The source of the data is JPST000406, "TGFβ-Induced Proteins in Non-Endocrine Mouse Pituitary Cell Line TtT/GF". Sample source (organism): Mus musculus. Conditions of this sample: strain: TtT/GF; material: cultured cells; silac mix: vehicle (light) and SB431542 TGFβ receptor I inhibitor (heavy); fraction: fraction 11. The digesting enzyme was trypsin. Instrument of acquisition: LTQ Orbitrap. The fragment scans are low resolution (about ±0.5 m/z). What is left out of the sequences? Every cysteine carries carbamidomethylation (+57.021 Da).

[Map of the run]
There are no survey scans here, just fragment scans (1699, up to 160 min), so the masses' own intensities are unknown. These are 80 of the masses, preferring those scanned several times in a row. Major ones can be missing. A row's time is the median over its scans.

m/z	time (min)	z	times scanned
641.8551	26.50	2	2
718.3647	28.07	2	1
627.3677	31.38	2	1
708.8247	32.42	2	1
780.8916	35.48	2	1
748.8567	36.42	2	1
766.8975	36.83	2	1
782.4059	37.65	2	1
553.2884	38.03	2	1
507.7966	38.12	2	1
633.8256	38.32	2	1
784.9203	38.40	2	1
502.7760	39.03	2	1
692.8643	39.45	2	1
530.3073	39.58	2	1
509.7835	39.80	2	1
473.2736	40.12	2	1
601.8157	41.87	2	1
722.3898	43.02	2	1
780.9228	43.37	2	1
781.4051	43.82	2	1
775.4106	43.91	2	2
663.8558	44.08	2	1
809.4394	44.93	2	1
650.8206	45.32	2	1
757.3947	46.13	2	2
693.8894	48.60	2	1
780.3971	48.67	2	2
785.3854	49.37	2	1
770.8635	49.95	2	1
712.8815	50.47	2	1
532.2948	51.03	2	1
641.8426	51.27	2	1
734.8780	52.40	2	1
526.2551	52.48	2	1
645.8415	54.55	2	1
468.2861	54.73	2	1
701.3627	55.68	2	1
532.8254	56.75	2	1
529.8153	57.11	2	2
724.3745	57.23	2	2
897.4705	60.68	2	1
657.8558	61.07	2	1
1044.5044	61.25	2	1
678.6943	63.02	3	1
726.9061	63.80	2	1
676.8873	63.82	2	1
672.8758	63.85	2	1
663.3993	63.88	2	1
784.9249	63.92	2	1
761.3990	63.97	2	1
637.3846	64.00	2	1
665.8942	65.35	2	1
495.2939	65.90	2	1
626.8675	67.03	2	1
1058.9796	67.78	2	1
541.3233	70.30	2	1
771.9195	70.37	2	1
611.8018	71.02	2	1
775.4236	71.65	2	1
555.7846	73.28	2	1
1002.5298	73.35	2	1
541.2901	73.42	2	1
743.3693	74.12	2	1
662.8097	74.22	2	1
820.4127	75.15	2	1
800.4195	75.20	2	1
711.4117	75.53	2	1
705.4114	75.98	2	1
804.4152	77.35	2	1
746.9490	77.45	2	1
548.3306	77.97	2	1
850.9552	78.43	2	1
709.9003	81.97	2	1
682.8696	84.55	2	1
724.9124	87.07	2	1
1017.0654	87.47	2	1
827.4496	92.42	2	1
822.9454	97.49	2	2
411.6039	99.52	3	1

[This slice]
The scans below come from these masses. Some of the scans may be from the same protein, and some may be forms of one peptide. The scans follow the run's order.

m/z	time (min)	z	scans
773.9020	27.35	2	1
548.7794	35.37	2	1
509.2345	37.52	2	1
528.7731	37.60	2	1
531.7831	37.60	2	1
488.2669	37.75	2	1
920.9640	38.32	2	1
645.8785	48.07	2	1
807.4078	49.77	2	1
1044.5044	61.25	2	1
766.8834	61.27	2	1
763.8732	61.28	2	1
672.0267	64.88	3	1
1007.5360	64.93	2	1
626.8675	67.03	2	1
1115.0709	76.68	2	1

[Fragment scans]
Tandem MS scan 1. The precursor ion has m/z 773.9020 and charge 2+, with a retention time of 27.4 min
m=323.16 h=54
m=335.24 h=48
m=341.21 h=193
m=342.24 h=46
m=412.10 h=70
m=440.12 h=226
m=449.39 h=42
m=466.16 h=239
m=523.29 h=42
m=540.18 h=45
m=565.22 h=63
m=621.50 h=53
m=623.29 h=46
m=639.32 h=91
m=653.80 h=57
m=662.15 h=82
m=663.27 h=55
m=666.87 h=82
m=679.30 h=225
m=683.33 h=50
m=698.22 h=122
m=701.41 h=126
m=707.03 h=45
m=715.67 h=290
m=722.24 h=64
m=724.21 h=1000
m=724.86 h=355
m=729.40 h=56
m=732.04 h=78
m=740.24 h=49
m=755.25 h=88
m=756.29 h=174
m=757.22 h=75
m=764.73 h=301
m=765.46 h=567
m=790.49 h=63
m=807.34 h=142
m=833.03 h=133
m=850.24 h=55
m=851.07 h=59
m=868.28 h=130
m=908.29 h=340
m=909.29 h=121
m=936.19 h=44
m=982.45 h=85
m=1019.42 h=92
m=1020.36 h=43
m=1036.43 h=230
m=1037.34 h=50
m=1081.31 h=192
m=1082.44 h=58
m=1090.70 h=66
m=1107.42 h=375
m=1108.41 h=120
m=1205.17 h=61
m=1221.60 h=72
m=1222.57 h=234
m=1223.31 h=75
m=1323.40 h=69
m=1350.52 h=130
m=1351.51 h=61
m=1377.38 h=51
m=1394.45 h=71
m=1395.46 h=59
Suggested sequence: VPGADAQTQNVNQAK[+6.0201]
Conf.: 99%
Marked peaks: y4 = 466.16; y5 = 565.22; y6 = 679.30; y7 = 807.34; y8 = 908.29; y9 = 1036.43; y10 = 1107.42; y11 = 1222.57; y13 = 1350.52; y14 2+ = 724.21; b5 = 440.12; b7 = 639.32; b8 = 740.24; b9 = 868.28; b10 = 982.45; b11 = 1081.31; b13 = 1323.40; b14 = 1394.45; y6-NH3 = 662.15; y9-NH3 = 1019.42; y13-H2O 2+ = 666.87; b8-H2O = 722.24; b9-H2O = 850.24; a5 = 412.10; precursor-H2O 2+ = 764.73; y8 isotope = 909.29; y9-NH3 isotope = 1020.36; y9 isotope = 1037.34; b11 isotope = 1082.44; y10 isotope = 1108.41; y13 isotope = 1351.51; b14 isotope = 1395.46

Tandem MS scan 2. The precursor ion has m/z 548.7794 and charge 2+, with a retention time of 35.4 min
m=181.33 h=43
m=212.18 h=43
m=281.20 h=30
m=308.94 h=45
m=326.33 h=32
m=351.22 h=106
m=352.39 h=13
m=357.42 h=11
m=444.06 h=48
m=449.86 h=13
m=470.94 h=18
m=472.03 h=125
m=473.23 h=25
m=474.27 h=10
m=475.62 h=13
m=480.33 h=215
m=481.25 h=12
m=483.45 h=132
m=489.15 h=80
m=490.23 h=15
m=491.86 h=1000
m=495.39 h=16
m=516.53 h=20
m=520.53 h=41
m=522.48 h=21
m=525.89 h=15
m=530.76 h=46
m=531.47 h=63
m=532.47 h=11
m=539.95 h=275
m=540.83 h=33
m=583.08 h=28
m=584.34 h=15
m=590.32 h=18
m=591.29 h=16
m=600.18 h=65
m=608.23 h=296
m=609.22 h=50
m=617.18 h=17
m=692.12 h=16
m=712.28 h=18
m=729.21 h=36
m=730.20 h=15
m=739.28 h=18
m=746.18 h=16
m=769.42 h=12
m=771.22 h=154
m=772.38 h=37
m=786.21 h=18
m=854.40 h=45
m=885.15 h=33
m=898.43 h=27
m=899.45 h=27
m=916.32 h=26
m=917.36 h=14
Suggested sequence: GGPNYQEGLR[+6.0201]
Conf.: 99%
Marked peaks: y1 = 181.33; y3 = 351.22; y4 = 480.33; y5 = 608.23; y6 = 771.22; y8 2+ = 491.86; y9 2+ = 520.53; b3 = 212.18; b5 = 489.15; b9 = 916.32; b5-NH3 = 472.03; b6-NH3 = 600.18; b7-NH3 = 729.21; b9-H2O = 898.43; precursor-H2O 2+ = 539.95; y3 isotope = 352.39; y4 isotope = 481.25; b5 isotope = 490.23; y5 isotope = 609.22; b7-NH3 isotope = 730.20; y6 isotope = 772.38; b9 isotope = 917.36

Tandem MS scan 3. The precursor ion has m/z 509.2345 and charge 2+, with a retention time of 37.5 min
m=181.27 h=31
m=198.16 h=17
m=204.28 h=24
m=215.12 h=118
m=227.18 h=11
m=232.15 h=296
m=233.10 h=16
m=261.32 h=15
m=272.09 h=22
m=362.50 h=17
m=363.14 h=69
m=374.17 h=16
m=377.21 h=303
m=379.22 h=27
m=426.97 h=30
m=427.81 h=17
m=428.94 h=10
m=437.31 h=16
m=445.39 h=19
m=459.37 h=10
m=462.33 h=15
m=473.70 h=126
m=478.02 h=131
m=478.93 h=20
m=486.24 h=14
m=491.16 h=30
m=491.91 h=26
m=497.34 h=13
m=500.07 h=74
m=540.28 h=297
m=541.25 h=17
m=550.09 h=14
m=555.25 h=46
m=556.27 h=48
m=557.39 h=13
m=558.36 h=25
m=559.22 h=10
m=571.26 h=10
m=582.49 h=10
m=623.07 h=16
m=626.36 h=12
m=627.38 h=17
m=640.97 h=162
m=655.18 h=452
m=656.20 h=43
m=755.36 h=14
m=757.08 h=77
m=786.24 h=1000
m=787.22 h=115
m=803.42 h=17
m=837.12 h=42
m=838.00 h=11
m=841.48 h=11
Suggested sequence: ACMDYPVR[+6.0201]
Conf.: 99%
Marked peaks: y1 = 181.27; y3 = 377.21; y4 = 540.28; y5 = 655.18; y6 = 786.24; y7 2+ = 473.70; b2 = 232.15; b3 = 363.14; b4 = 478.02; b5 = 640.97; b7 = 837.12; precursor-H2O 2+ = 500.07; b4 isotope = 478.93; y4 isotope = 541.25; y5 isotope = 656.20; y6 isotope = 787.22; b7 isotope = 838.00

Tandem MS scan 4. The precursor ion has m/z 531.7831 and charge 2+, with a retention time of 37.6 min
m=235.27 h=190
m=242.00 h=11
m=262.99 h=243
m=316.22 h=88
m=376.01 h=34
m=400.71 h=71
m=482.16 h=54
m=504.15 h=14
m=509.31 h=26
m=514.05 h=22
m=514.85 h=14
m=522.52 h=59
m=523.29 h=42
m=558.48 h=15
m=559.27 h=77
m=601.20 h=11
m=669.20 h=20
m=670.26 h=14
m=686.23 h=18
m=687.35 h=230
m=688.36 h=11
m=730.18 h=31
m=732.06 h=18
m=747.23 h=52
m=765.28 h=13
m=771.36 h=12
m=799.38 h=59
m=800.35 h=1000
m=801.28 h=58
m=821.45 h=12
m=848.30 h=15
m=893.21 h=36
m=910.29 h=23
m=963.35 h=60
Suggested sequence: VYLQNEYK[+6.0201]
Conf.: 99%
Marked peaks: y2 = 316.22; y4 = 559.27; y5 = 687.35; y6 = 800.35; y6 2+ = 400.71; y7 = 963.35; y7 2+ = 482.16; b2 = 262.99; b3 = 376.01; b4 = 504.15; b6 = 747.23; b7 = 910.29; y5-H2O = 669.20; b6-NH3 = 730.18; b7-NH3 = 893.21; a2 = 235.27; y5 isotope = 688.36; y6 isotope = 801.28

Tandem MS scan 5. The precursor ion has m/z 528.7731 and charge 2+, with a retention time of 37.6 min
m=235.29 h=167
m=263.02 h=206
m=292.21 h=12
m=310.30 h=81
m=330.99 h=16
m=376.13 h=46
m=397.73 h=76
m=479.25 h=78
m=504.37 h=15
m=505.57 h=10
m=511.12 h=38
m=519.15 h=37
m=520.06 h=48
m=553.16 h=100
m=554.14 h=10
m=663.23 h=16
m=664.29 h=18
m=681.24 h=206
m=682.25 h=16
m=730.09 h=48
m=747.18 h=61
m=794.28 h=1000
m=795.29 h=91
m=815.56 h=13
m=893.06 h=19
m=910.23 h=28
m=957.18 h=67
Compared with scan 4, the neutral mass is about 6.02 Da lighter. Shared peaks include that scan's b2, b3, b6 and b7. Moved by the same mass, divided by the ion's charge: scan 4's y2 to 310.30, y4 to 553.16, y5 to 681.24, y6 to 794.28, y6 2+ to 397.73.
Suggested sequence: VYLQNEYK
Conf.: 99%
Marked peaks: y2 = 310.30; y4 = 553.16; y5 = 681.24; y6 = 794.28; y6 2+ = 397.73; y7 = 957.18; y7 2+ = 479.25; b2 = 263.02; b3 = 376.13; b6 = 747.18; b7 = 910.23; b6-NH3 = 730.09; a2 = 235.29; y4 isotope = 554.14; y5 isotope = 682.25; y6 isotope = 795.29

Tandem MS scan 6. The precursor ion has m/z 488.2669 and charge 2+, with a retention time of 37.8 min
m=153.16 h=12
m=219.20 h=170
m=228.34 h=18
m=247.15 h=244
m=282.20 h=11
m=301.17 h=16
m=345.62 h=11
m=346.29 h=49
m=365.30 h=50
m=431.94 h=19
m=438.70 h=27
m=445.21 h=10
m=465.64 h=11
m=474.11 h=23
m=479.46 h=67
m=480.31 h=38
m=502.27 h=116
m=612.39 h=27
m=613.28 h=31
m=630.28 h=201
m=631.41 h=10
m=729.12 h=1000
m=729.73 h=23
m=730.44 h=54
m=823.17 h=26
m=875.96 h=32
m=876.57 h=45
Suggested sequence: VFVQGYEK[+6.0201]
Conf.: 99%
Marked peaks: y1 = 153.16; y2 = 282.20; y3 = 445.21; y4 = 502.27; y5 = 630.28; y6 = 729.12; y6 2+ = 365.30; y7 = 876.57; y7 2+ = 438.70; b2 = 247.15; b3 = 346.29; b4 = 474.11; b7 = 823.17; y5-H2O = 612.39; y5-NH3 = 613.28; a2 = 219.20; precursor-H2O 2+ = 479.46; y5 isotope = 631.41

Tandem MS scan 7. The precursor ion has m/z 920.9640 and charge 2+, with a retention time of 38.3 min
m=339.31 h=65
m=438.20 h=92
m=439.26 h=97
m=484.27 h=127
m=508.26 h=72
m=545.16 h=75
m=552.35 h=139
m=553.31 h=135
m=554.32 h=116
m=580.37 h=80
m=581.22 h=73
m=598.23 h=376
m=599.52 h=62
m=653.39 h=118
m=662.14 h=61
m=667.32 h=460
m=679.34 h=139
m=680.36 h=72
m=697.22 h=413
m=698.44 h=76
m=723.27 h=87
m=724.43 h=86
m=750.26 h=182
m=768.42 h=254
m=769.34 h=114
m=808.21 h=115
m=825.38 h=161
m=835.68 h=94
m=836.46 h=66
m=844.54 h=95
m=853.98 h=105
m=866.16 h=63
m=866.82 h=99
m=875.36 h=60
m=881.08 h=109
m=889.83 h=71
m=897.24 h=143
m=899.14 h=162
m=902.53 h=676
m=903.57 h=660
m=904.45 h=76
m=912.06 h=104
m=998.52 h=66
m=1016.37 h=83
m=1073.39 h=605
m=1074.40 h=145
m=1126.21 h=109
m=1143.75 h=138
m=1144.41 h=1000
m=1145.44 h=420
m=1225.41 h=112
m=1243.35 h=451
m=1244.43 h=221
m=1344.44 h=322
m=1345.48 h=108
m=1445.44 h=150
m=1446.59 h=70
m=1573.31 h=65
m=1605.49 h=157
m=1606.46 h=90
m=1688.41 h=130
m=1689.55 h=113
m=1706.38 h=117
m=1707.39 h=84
Suggested sequence: K[+6.0201]TCTTVAFTQVNSEDK[+6.0201]
Conf.: 99%
Marked peaks: y4 = 484.27; y7 = 825.38; y9 = 1073.39; y10 = 1144.41; y11 = 1243.35; y12 = 1344.44; y13 = 1445.44; y14 = 1605.49; y15 2+ = 853.98; b7 = 768.42; b9 = 1016.37; y7-NH3 = 808.21; b7-H2O = 750.26; b8-H2O = 897.24; b9-H2O = 998.52; y5 or b5 = 598.23; y6 or b6 = 697.22; b11-H2O or y11-H2O = 1225.41; precursor-H2O 2+ = 912.06; b7 isotope = 769.34; y9 isotope = 1074.40; y10 isotope = 1145.44; y11 isotope = 1244.43; y12 isotope = 1345.48; y13 isotope = 1446.59; y14 isotope = 1606.46

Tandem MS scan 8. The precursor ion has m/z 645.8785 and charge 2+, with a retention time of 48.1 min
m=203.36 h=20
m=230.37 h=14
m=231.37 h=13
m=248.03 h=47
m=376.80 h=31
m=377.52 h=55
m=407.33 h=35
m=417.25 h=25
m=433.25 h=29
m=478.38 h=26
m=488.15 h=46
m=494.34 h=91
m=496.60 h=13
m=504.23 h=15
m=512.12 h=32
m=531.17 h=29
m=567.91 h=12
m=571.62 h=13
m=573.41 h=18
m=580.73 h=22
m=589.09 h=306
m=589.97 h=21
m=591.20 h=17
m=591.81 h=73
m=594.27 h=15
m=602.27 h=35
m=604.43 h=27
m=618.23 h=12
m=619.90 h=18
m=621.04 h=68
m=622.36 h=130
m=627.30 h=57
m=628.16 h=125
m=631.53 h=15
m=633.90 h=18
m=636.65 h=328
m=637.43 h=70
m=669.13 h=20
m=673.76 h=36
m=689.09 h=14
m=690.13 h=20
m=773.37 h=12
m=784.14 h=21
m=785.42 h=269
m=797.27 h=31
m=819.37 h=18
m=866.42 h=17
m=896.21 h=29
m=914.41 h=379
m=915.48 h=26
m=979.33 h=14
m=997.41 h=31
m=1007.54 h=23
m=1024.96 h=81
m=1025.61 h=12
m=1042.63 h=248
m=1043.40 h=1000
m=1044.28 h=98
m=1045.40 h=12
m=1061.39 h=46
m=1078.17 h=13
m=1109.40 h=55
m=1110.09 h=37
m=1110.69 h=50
Suggested sequence: LK[+6.0201]EEYQSLIR[+6.0201]
Conf.: 99%
Marked peaks: y3 = 407.33; y4 = 494.34; y5 = 622.36; y6 = 785.42; y7 = 914.41; y8 = 1043.40; y9 2+ = 589.09; b2 = 248.03; b6 = 797.27; b8 = 997.41; b9 = 1110.69; y5-H2O = 604.43; b4-H2O = 488.15; a4 = 478.38; precursor-H2O 2+ = 636.65; y7 isotope = 915.48; y8 isotope = 1044.28

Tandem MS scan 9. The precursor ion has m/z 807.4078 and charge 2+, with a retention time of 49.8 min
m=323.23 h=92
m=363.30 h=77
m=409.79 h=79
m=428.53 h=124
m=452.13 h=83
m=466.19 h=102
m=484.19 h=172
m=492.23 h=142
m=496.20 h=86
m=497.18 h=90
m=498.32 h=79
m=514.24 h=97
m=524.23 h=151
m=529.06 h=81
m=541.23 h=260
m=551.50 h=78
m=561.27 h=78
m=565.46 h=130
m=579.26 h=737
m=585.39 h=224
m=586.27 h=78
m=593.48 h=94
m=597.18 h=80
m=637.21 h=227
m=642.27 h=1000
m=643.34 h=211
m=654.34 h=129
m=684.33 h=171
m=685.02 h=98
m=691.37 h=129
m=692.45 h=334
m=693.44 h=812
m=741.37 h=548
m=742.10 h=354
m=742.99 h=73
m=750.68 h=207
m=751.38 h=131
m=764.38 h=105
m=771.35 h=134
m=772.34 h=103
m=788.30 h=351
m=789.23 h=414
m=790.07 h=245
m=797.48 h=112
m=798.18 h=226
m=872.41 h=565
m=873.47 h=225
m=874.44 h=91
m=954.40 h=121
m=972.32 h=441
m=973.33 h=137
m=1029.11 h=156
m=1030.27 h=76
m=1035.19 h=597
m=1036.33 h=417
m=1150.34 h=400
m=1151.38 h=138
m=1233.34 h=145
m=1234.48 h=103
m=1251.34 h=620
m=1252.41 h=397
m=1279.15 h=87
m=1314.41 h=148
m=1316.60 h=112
Suggested sequence: IDK[+6.0201]TDYMVGSYGPR[+6.0201]
Conf.: 99%
Marked peaks: y5 = 585.39; y6 = 642.27; y7 = 741.37; y8 = 872.41; y9 = 1035.19; y10 = 1150.34; y11 = 1251.34; y12 2+ = 693.44; b3 = 363.30; b5 = 579.26; b8 = 972.32; b5-H2O = 561.27; b8-H2O = 954.40; a5 = 551.50; precursor-H2O 2+ = 798.18; y5 isotope = 586.27; y6 isotope = 643.34; b8 isotope = 973.33; y9 isotope = 1036.33; y10 isotope = 1151.38; y11 isotope = 1252.41

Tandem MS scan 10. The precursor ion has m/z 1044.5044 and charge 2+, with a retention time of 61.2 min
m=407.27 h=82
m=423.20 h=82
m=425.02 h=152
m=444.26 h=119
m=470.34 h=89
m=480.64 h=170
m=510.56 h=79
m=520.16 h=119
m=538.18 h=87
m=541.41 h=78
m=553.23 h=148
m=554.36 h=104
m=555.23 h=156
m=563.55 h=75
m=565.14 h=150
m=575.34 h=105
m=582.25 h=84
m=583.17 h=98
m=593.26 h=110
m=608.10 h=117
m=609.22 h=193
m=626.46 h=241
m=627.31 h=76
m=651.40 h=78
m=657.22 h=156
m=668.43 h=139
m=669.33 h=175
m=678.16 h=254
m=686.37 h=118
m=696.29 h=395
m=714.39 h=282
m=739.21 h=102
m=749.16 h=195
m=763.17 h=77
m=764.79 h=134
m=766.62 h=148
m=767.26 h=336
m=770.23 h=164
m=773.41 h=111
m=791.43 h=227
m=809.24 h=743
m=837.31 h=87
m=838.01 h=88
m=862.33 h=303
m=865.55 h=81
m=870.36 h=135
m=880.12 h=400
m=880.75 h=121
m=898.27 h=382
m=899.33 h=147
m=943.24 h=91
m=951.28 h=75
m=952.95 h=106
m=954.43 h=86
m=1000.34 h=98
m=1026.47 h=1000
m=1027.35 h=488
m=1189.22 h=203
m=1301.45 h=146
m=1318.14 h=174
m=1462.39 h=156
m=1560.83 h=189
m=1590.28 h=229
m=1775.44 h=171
Suggested sequence: VSQAAAELQQYCIQNACK[+6.0201]
Conf.: 99%
Marked peaks: y6 = 739.21; y16 2+ = 951.28; b7 = 657.22; b8 = 770.23; b9 = 898.27; b10 = 1026.47; b11 = 1189.22; b13 = 1462.39; y5-H2O = 608.10; y10-NH3 = 1301.45; b10 isotope = 1027.35

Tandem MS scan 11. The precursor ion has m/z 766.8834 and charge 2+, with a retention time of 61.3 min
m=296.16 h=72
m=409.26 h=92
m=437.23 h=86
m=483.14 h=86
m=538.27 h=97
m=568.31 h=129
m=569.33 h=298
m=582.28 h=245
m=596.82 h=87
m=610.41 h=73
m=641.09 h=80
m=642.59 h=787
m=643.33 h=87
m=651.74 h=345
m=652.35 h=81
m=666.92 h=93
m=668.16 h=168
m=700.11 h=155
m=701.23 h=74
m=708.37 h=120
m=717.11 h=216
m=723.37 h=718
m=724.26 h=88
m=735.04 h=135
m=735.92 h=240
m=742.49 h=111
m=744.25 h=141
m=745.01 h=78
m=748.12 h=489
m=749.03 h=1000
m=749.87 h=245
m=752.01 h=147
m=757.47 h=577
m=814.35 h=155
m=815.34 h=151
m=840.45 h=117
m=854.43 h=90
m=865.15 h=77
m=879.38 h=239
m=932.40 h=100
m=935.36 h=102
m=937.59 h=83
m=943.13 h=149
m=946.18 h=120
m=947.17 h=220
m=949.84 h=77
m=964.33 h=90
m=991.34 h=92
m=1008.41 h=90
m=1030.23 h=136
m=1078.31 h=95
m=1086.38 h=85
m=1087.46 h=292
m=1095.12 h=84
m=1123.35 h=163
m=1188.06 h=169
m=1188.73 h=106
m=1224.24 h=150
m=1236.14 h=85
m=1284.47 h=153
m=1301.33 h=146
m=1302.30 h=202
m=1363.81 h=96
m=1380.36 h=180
Suggested sequence: VMNTGSQFVMEGVK[+6.0201]
Conf.: 99%
Marked peaks: y5 = 569.33; y6 = 668.16; y8 = 943.13; y9 = 1030.23; y10 = 1087.46; y12 = 1302.30; y12 2+ = 651.74; y13 2+ = 717.11; b8 = 865.15; b9 = 964.33; b10 = 1095.12; b11 = 1224.24; b13 = 1380.36; y12-H2O = 1284.47; y12-H2O 2+ = 642.59; b7-H2O = 700.11; b9-H2O = 946.18; b9-NH3 = 947.17; b10-NH3 = 1078.31; precursor-H2O 2+ = 757.47; b7-H2O isotope = 701.23

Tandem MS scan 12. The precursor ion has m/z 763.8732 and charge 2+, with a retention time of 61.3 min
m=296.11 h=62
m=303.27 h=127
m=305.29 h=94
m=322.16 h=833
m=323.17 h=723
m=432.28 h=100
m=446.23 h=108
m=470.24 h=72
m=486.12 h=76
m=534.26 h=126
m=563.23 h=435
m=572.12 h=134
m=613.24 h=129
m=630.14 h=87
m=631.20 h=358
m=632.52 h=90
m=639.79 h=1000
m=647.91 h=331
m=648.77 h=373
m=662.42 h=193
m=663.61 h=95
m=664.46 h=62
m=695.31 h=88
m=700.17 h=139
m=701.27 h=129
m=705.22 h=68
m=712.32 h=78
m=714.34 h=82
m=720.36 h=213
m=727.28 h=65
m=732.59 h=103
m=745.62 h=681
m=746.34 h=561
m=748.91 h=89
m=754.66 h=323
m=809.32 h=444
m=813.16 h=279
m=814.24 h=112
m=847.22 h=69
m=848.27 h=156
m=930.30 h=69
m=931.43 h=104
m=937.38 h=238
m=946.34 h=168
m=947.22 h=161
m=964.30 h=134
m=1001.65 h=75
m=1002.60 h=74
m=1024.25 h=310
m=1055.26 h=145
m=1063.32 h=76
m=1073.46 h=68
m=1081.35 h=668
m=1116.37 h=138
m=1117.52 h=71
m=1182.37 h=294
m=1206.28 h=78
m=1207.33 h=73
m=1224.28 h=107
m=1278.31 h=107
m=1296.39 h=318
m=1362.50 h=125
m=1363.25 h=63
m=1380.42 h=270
Against scan 11, the neutral mass is about 6.02 Da lighter. Shared peaks include that scan's b9, b11 and b13. Moved by the same mass: that scan's y5 to 563.23, y6 to 662.42, y8 to 937.38, y9 to 1024.25, y10 to 1081.35.
Suggested sequence: VMNTGSQFVMEGVK
Conf.: 99%
Marked peaks: y3 = 303.27; y4 = 432.28; y5 = 563.23; y6 = 662.42; y7 = 809.32; y8 = 937.38; y9 = 1024.25; y10 = 1081.35; y11 = 1182.37; y12 = 1296.39; y12 2+ = 648.77; y13 2+ = 714.34; b4 = 446.23; b9 = 964.30; b11 = 1224.28; b13 = 1380.42; y10-H2O = 1063.32; y13-H2O 2+ = 705.22; b5-NH3 = 486.12; b6-H2O = 572.12; b7-H2O = 700.17; b8-H2O = 847.22; b8-NH3 = 848.27; b9-H2O = 946.34; b11-H2O = 1206.28; b13-H2O = 1362.50; precursor-H2O 2+ = 754.66; y6 isotope = 663.61

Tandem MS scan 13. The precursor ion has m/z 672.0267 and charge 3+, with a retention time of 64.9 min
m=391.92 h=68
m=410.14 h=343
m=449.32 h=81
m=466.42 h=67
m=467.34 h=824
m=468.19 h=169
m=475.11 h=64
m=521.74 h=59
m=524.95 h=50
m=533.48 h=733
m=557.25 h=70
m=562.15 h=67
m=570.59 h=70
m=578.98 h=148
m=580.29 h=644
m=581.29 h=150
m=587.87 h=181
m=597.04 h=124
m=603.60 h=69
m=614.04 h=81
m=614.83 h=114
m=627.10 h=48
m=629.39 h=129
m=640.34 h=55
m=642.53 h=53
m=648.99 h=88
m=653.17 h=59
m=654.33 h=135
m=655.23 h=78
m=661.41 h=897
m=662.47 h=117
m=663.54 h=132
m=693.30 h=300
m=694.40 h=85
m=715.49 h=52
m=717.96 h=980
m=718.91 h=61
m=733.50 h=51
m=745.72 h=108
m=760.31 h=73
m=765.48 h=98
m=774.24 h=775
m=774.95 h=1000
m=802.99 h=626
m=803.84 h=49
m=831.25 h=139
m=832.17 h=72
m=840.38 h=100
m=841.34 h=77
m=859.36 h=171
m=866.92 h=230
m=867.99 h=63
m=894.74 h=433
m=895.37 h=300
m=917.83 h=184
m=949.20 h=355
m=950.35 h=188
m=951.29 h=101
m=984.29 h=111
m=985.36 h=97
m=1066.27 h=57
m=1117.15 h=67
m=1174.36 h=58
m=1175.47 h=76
Suggested sequence: R[+6.0201]PTEICADPQFIIGGATR[+6.0201]
Conf.: 99%
Marked peaks: y4 = 410.14; y5 = 467.34; y6 = 580.29; y7 = 693.30; y8 = 840.38; y10 2+ = 533.48; b8 2+ = 475.11; b10 = 1174.36; b10 2+ = 587.87; b11 2+ = 661.41; b12 2+ = 717.96; b13 2+ = 774.24; b14 2+ = 802.99; b15 2+ = 831.25; b16 2+ = 866.92; y6-H2O = 562.15; b13-H2O 2+ = 765.48; y5 isotope = 468.19; y6 isotope = 581.29; y7 isotope = 694.40

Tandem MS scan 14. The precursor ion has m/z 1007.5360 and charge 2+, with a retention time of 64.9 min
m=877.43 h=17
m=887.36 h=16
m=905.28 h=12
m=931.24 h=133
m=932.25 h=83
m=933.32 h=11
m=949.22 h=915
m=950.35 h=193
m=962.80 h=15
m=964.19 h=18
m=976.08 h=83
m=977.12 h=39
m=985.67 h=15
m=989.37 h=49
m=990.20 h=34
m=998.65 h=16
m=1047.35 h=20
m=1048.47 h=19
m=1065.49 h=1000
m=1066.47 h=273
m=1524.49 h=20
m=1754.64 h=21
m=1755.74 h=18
Suggested sequence: R[+6.0201]PTEICADPQFIIGGATR[+6.0201]
Conf.: 60%
Marked peaks: y10 = 1065.49; y14 = 1524.49; y16 = 1754.64; b8 = 949.22; b8-H2O = 931.24; b8 isotope = 950.35; y10 isotope = 1066.47; y16 isotope = 1755.74

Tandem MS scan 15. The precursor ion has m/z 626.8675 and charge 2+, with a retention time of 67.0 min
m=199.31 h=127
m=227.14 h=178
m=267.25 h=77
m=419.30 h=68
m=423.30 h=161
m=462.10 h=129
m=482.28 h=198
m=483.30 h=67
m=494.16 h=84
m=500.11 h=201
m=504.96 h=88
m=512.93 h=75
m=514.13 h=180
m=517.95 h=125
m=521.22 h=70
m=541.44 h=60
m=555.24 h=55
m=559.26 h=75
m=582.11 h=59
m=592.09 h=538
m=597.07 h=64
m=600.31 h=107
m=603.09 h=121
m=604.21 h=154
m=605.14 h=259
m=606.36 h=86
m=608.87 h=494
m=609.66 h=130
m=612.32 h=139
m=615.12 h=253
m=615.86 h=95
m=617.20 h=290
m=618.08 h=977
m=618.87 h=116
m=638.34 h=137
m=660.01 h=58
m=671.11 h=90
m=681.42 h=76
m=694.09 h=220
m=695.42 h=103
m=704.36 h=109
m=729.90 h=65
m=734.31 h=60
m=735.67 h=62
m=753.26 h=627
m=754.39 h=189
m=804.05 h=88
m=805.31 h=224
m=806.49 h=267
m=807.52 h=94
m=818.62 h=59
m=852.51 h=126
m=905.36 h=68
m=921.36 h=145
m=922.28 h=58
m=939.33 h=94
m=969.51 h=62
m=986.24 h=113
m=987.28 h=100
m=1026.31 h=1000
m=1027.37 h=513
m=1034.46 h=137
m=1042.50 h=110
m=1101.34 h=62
Suggested sequence: LISSVDPQFLK[+6.0201]
Conf.: 99%
Marked peaks: y5 = 638.34; y6 = 753.26; y7 = 852.51; y8 = 939.33; y9 = 1026.31; b2 = 227.14; b5 = 500.11; b6 = 615.12; y8-H2O = 921.36; b5-H2O = 482.28; b6-H2O = 597.07; b7-H2O = 694.09; b9-H2O = 969.51; precursor-H2O 2+ = 618.08; b5-H2O isotope = 483.30; y6 isotope = 754.39; y9 isotope = 1027.37

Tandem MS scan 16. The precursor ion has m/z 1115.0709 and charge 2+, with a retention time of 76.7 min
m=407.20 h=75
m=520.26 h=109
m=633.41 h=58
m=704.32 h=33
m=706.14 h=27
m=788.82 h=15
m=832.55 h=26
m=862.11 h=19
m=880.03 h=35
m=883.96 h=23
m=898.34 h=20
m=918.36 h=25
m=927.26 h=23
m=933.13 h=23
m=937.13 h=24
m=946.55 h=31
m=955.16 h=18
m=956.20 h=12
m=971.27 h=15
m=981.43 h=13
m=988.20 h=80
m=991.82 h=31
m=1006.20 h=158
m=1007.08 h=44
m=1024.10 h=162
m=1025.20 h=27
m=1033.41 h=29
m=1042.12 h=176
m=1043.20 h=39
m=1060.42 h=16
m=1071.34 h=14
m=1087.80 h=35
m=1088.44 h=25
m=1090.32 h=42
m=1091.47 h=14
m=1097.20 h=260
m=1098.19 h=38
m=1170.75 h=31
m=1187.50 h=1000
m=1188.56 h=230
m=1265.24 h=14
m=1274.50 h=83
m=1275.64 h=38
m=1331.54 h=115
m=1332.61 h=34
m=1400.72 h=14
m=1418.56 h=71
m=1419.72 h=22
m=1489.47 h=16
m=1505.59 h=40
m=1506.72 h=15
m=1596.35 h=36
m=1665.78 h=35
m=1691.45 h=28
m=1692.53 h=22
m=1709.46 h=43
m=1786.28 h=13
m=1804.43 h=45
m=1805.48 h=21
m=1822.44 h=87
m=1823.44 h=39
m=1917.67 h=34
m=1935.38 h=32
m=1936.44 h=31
Suggested sequence: VFESTCSSGSPGSNQALLLLR[+6.0201]
Conf.: 99%
Marked peaks: y3 = 407.20; y4 = 520.26; y5 = 633.41; y6 = 704.32; y7 = 832.55; y8 = 946.55; y9 = 1033.41; y10 = 1090.32; y11 = 1187.50; y12 = 1274.50; y13 = 1331.54; y14 = 1418.56; y15 = 1505.59; y16 = 1665.78; y17 2+ = 883.96; y19 2+ = 991.82; b8 = 898.34; b9 = 955.16; b10 = 1042.12; b16 = 1596.35; b17 = 1709.46; b18 = 1822.44; y18-H2O 2+ = 918.36; b6-H2O = 706.14; b8-H2O = 880.03; b9-H2O = 937.13; b10-H2O = 1024.10; b13-H2O = 1265.24; b17-H2O = 1691.45; b19-H2O = 1917.67; b9 isotope = 956.20; b10-H2O isotope = 1025.20; b10 isotope = 1043.20; y10 isotope = 1091.47; y11 isotope = 1188.56; y12 isotope = 1275.64; y13 isotope = 1332.61; y14 isotope = 1419.72; y15 isotope = 1506.72; b18 isotope = 1823.44

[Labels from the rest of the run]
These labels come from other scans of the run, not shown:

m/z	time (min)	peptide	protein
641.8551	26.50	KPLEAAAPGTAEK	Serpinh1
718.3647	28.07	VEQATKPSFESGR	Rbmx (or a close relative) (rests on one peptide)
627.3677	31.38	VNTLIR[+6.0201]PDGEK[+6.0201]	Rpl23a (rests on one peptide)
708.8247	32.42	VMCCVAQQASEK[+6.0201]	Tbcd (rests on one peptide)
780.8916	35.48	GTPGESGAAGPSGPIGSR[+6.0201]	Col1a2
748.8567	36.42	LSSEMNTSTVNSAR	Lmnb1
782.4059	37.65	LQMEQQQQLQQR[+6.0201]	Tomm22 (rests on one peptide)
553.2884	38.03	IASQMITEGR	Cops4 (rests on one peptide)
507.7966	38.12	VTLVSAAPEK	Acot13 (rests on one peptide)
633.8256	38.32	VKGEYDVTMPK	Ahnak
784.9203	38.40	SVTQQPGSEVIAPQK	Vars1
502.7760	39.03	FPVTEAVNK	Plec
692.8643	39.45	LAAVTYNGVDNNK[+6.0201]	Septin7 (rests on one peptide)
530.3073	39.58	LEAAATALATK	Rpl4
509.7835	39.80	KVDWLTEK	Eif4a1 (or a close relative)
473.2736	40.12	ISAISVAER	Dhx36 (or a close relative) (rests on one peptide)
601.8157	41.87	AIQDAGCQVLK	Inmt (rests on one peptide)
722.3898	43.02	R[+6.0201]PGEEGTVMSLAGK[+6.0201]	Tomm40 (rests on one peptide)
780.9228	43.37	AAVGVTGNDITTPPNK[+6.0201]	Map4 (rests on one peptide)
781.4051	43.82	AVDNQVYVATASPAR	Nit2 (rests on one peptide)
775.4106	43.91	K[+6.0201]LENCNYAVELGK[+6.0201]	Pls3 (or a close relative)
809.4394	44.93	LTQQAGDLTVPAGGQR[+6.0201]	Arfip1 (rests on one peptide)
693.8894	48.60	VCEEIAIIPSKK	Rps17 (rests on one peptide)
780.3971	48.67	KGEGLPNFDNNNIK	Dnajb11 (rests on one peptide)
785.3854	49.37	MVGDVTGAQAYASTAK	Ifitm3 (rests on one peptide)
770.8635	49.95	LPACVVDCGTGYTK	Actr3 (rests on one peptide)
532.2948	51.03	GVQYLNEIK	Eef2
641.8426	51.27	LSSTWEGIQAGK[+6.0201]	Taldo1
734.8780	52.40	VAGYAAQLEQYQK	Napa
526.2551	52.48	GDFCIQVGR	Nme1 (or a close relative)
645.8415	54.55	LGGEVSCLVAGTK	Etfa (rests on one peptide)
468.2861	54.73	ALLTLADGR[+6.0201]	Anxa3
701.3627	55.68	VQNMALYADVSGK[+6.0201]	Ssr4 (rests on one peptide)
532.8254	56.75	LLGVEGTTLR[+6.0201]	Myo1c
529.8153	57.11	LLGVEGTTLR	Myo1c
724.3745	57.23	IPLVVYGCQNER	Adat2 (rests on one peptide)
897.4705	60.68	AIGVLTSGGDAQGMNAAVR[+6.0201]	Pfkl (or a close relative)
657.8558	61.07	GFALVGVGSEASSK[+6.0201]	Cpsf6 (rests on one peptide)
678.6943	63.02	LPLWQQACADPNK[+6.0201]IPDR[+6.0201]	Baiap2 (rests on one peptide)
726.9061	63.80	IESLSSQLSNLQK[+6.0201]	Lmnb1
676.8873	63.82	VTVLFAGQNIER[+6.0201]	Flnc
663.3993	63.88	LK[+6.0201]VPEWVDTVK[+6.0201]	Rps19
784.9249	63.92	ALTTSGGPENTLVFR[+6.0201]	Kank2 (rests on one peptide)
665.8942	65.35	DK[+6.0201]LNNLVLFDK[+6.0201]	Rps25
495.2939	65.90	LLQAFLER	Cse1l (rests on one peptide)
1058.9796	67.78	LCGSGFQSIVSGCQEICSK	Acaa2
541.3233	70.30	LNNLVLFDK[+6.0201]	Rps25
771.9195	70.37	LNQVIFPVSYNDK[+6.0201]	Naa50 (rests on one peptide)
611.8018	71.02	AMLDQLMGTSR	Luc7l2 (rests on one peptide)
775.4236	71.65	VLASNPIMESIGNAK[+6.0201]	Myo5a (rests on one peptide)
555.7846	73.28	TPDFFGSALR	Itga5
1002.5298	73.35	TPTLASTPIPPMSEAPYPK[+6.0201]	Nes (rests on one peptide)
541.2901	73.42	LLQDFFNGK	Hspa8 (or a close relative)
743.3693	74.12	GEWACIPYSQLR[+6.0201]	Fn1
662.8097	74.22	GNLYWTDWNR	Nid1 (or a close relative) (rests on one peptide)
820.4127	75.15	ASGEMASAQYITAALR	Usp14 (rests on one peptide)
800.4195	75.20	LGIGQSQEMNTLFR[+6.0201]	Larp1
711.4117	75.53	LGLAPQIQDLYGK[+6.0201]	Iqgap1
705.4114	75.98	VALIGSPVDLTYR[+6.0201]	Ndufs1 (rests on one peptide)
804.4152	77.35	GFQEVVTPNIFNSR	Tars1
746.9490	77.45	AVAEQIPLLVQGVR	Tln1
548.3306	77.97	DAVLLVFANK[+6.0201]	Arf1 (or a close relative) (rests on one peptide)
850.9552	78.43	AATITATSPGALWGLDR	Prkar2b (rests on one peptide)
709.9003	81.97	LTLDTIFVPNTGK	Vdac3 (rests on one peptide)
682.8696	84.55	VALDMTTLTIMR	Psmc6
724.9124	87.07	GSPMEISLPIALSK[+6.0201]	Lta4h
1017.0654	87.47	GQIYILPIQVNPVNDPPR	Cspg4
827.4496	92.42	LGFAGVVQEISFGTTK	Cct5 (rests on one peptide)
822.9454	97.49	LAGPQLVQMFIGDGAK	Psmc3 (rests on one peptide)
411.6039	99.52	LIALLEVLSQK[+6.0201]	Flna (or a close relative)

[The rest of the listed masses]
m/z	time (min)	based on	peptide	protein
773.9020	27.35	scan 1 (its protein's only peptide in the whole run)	VPGADAQTQNVNQAK[+6.0201]	Maged1 (rests on one peptide)
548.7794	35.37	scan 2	GGPNYQEGLR[+6.0201]	Acly
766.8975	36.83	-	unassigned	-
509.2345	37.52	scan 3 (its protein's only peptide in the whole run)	ACMDYPVR[+6.0201]	Pttg1ip (rests on one peptide)
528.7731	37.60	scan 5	VYLQNEYK	Lrpprc
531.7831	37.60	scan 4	VYLQNEYK[+6.0201]	Lrpprc
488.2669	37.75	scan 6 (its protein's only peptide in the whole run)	VFVQGYEK[+6.0201]	Yars1 (rests on one peptide)
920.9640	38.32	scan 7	K[+6.0201]TCTTVAFTQVNSEDK[+6.0201]	Rpl7a
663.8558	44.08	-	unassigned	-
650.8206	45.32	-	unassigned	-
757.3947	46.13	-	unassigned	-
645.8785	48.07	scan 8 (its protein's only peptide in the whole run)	LK[+6.0201]EEYQSLIR[+6.0201]	Ufc1 (rests on one peptide)
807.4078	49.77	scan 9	IDK[+6.0201]TDYMVGSYGPR[+6.0201]	Arhgdia
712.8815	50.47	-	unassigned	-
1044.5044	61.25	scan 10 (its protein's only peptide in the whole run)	VSQAAAELQQYCIQNACK[+6.0201]	Gng10 (rests on one peptide)
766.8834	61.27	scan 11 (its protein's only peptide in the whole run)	VMNTGSQFVMEGVK[+6.0201]	Scfd1 (rests on one peptide)
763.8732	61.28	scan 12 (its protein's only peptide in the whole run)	VMNTGSQFVMEGVK	Scfd1 (rests on one peptide)
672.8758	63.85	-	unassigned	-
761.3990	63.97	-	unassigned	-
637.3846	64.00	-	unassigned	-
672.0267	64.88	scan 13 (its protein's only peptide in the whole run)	R[+6.0201]PTEICADPQFIIGGATR[+6.0201]	Capn2 (rests on one peptide)
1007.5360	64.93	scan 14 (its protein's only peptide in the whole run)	R[+6.0201]PTEICADPQFIIGGATR[+6.0201] (uncertain)	Capn2, if the peptide is right (rests on one peptide)
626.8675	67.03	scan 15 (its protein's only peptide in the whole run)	LISSVDPQFLK[+6.0201]	Pbdc1 (rests on one peptide)
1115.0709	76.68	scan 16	VFESTCSSGSPGSNQALLLLR[+6.0201]	Lrpprc

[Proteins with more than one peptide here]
- Scans 4, 5 and 16: 2 peptides of Leucine-rich PPR motif-containing protein, mitochondrial (Lrpprc, Q6PB66). These scans cover residues 107-127 and 170-177 of its 1392 residues.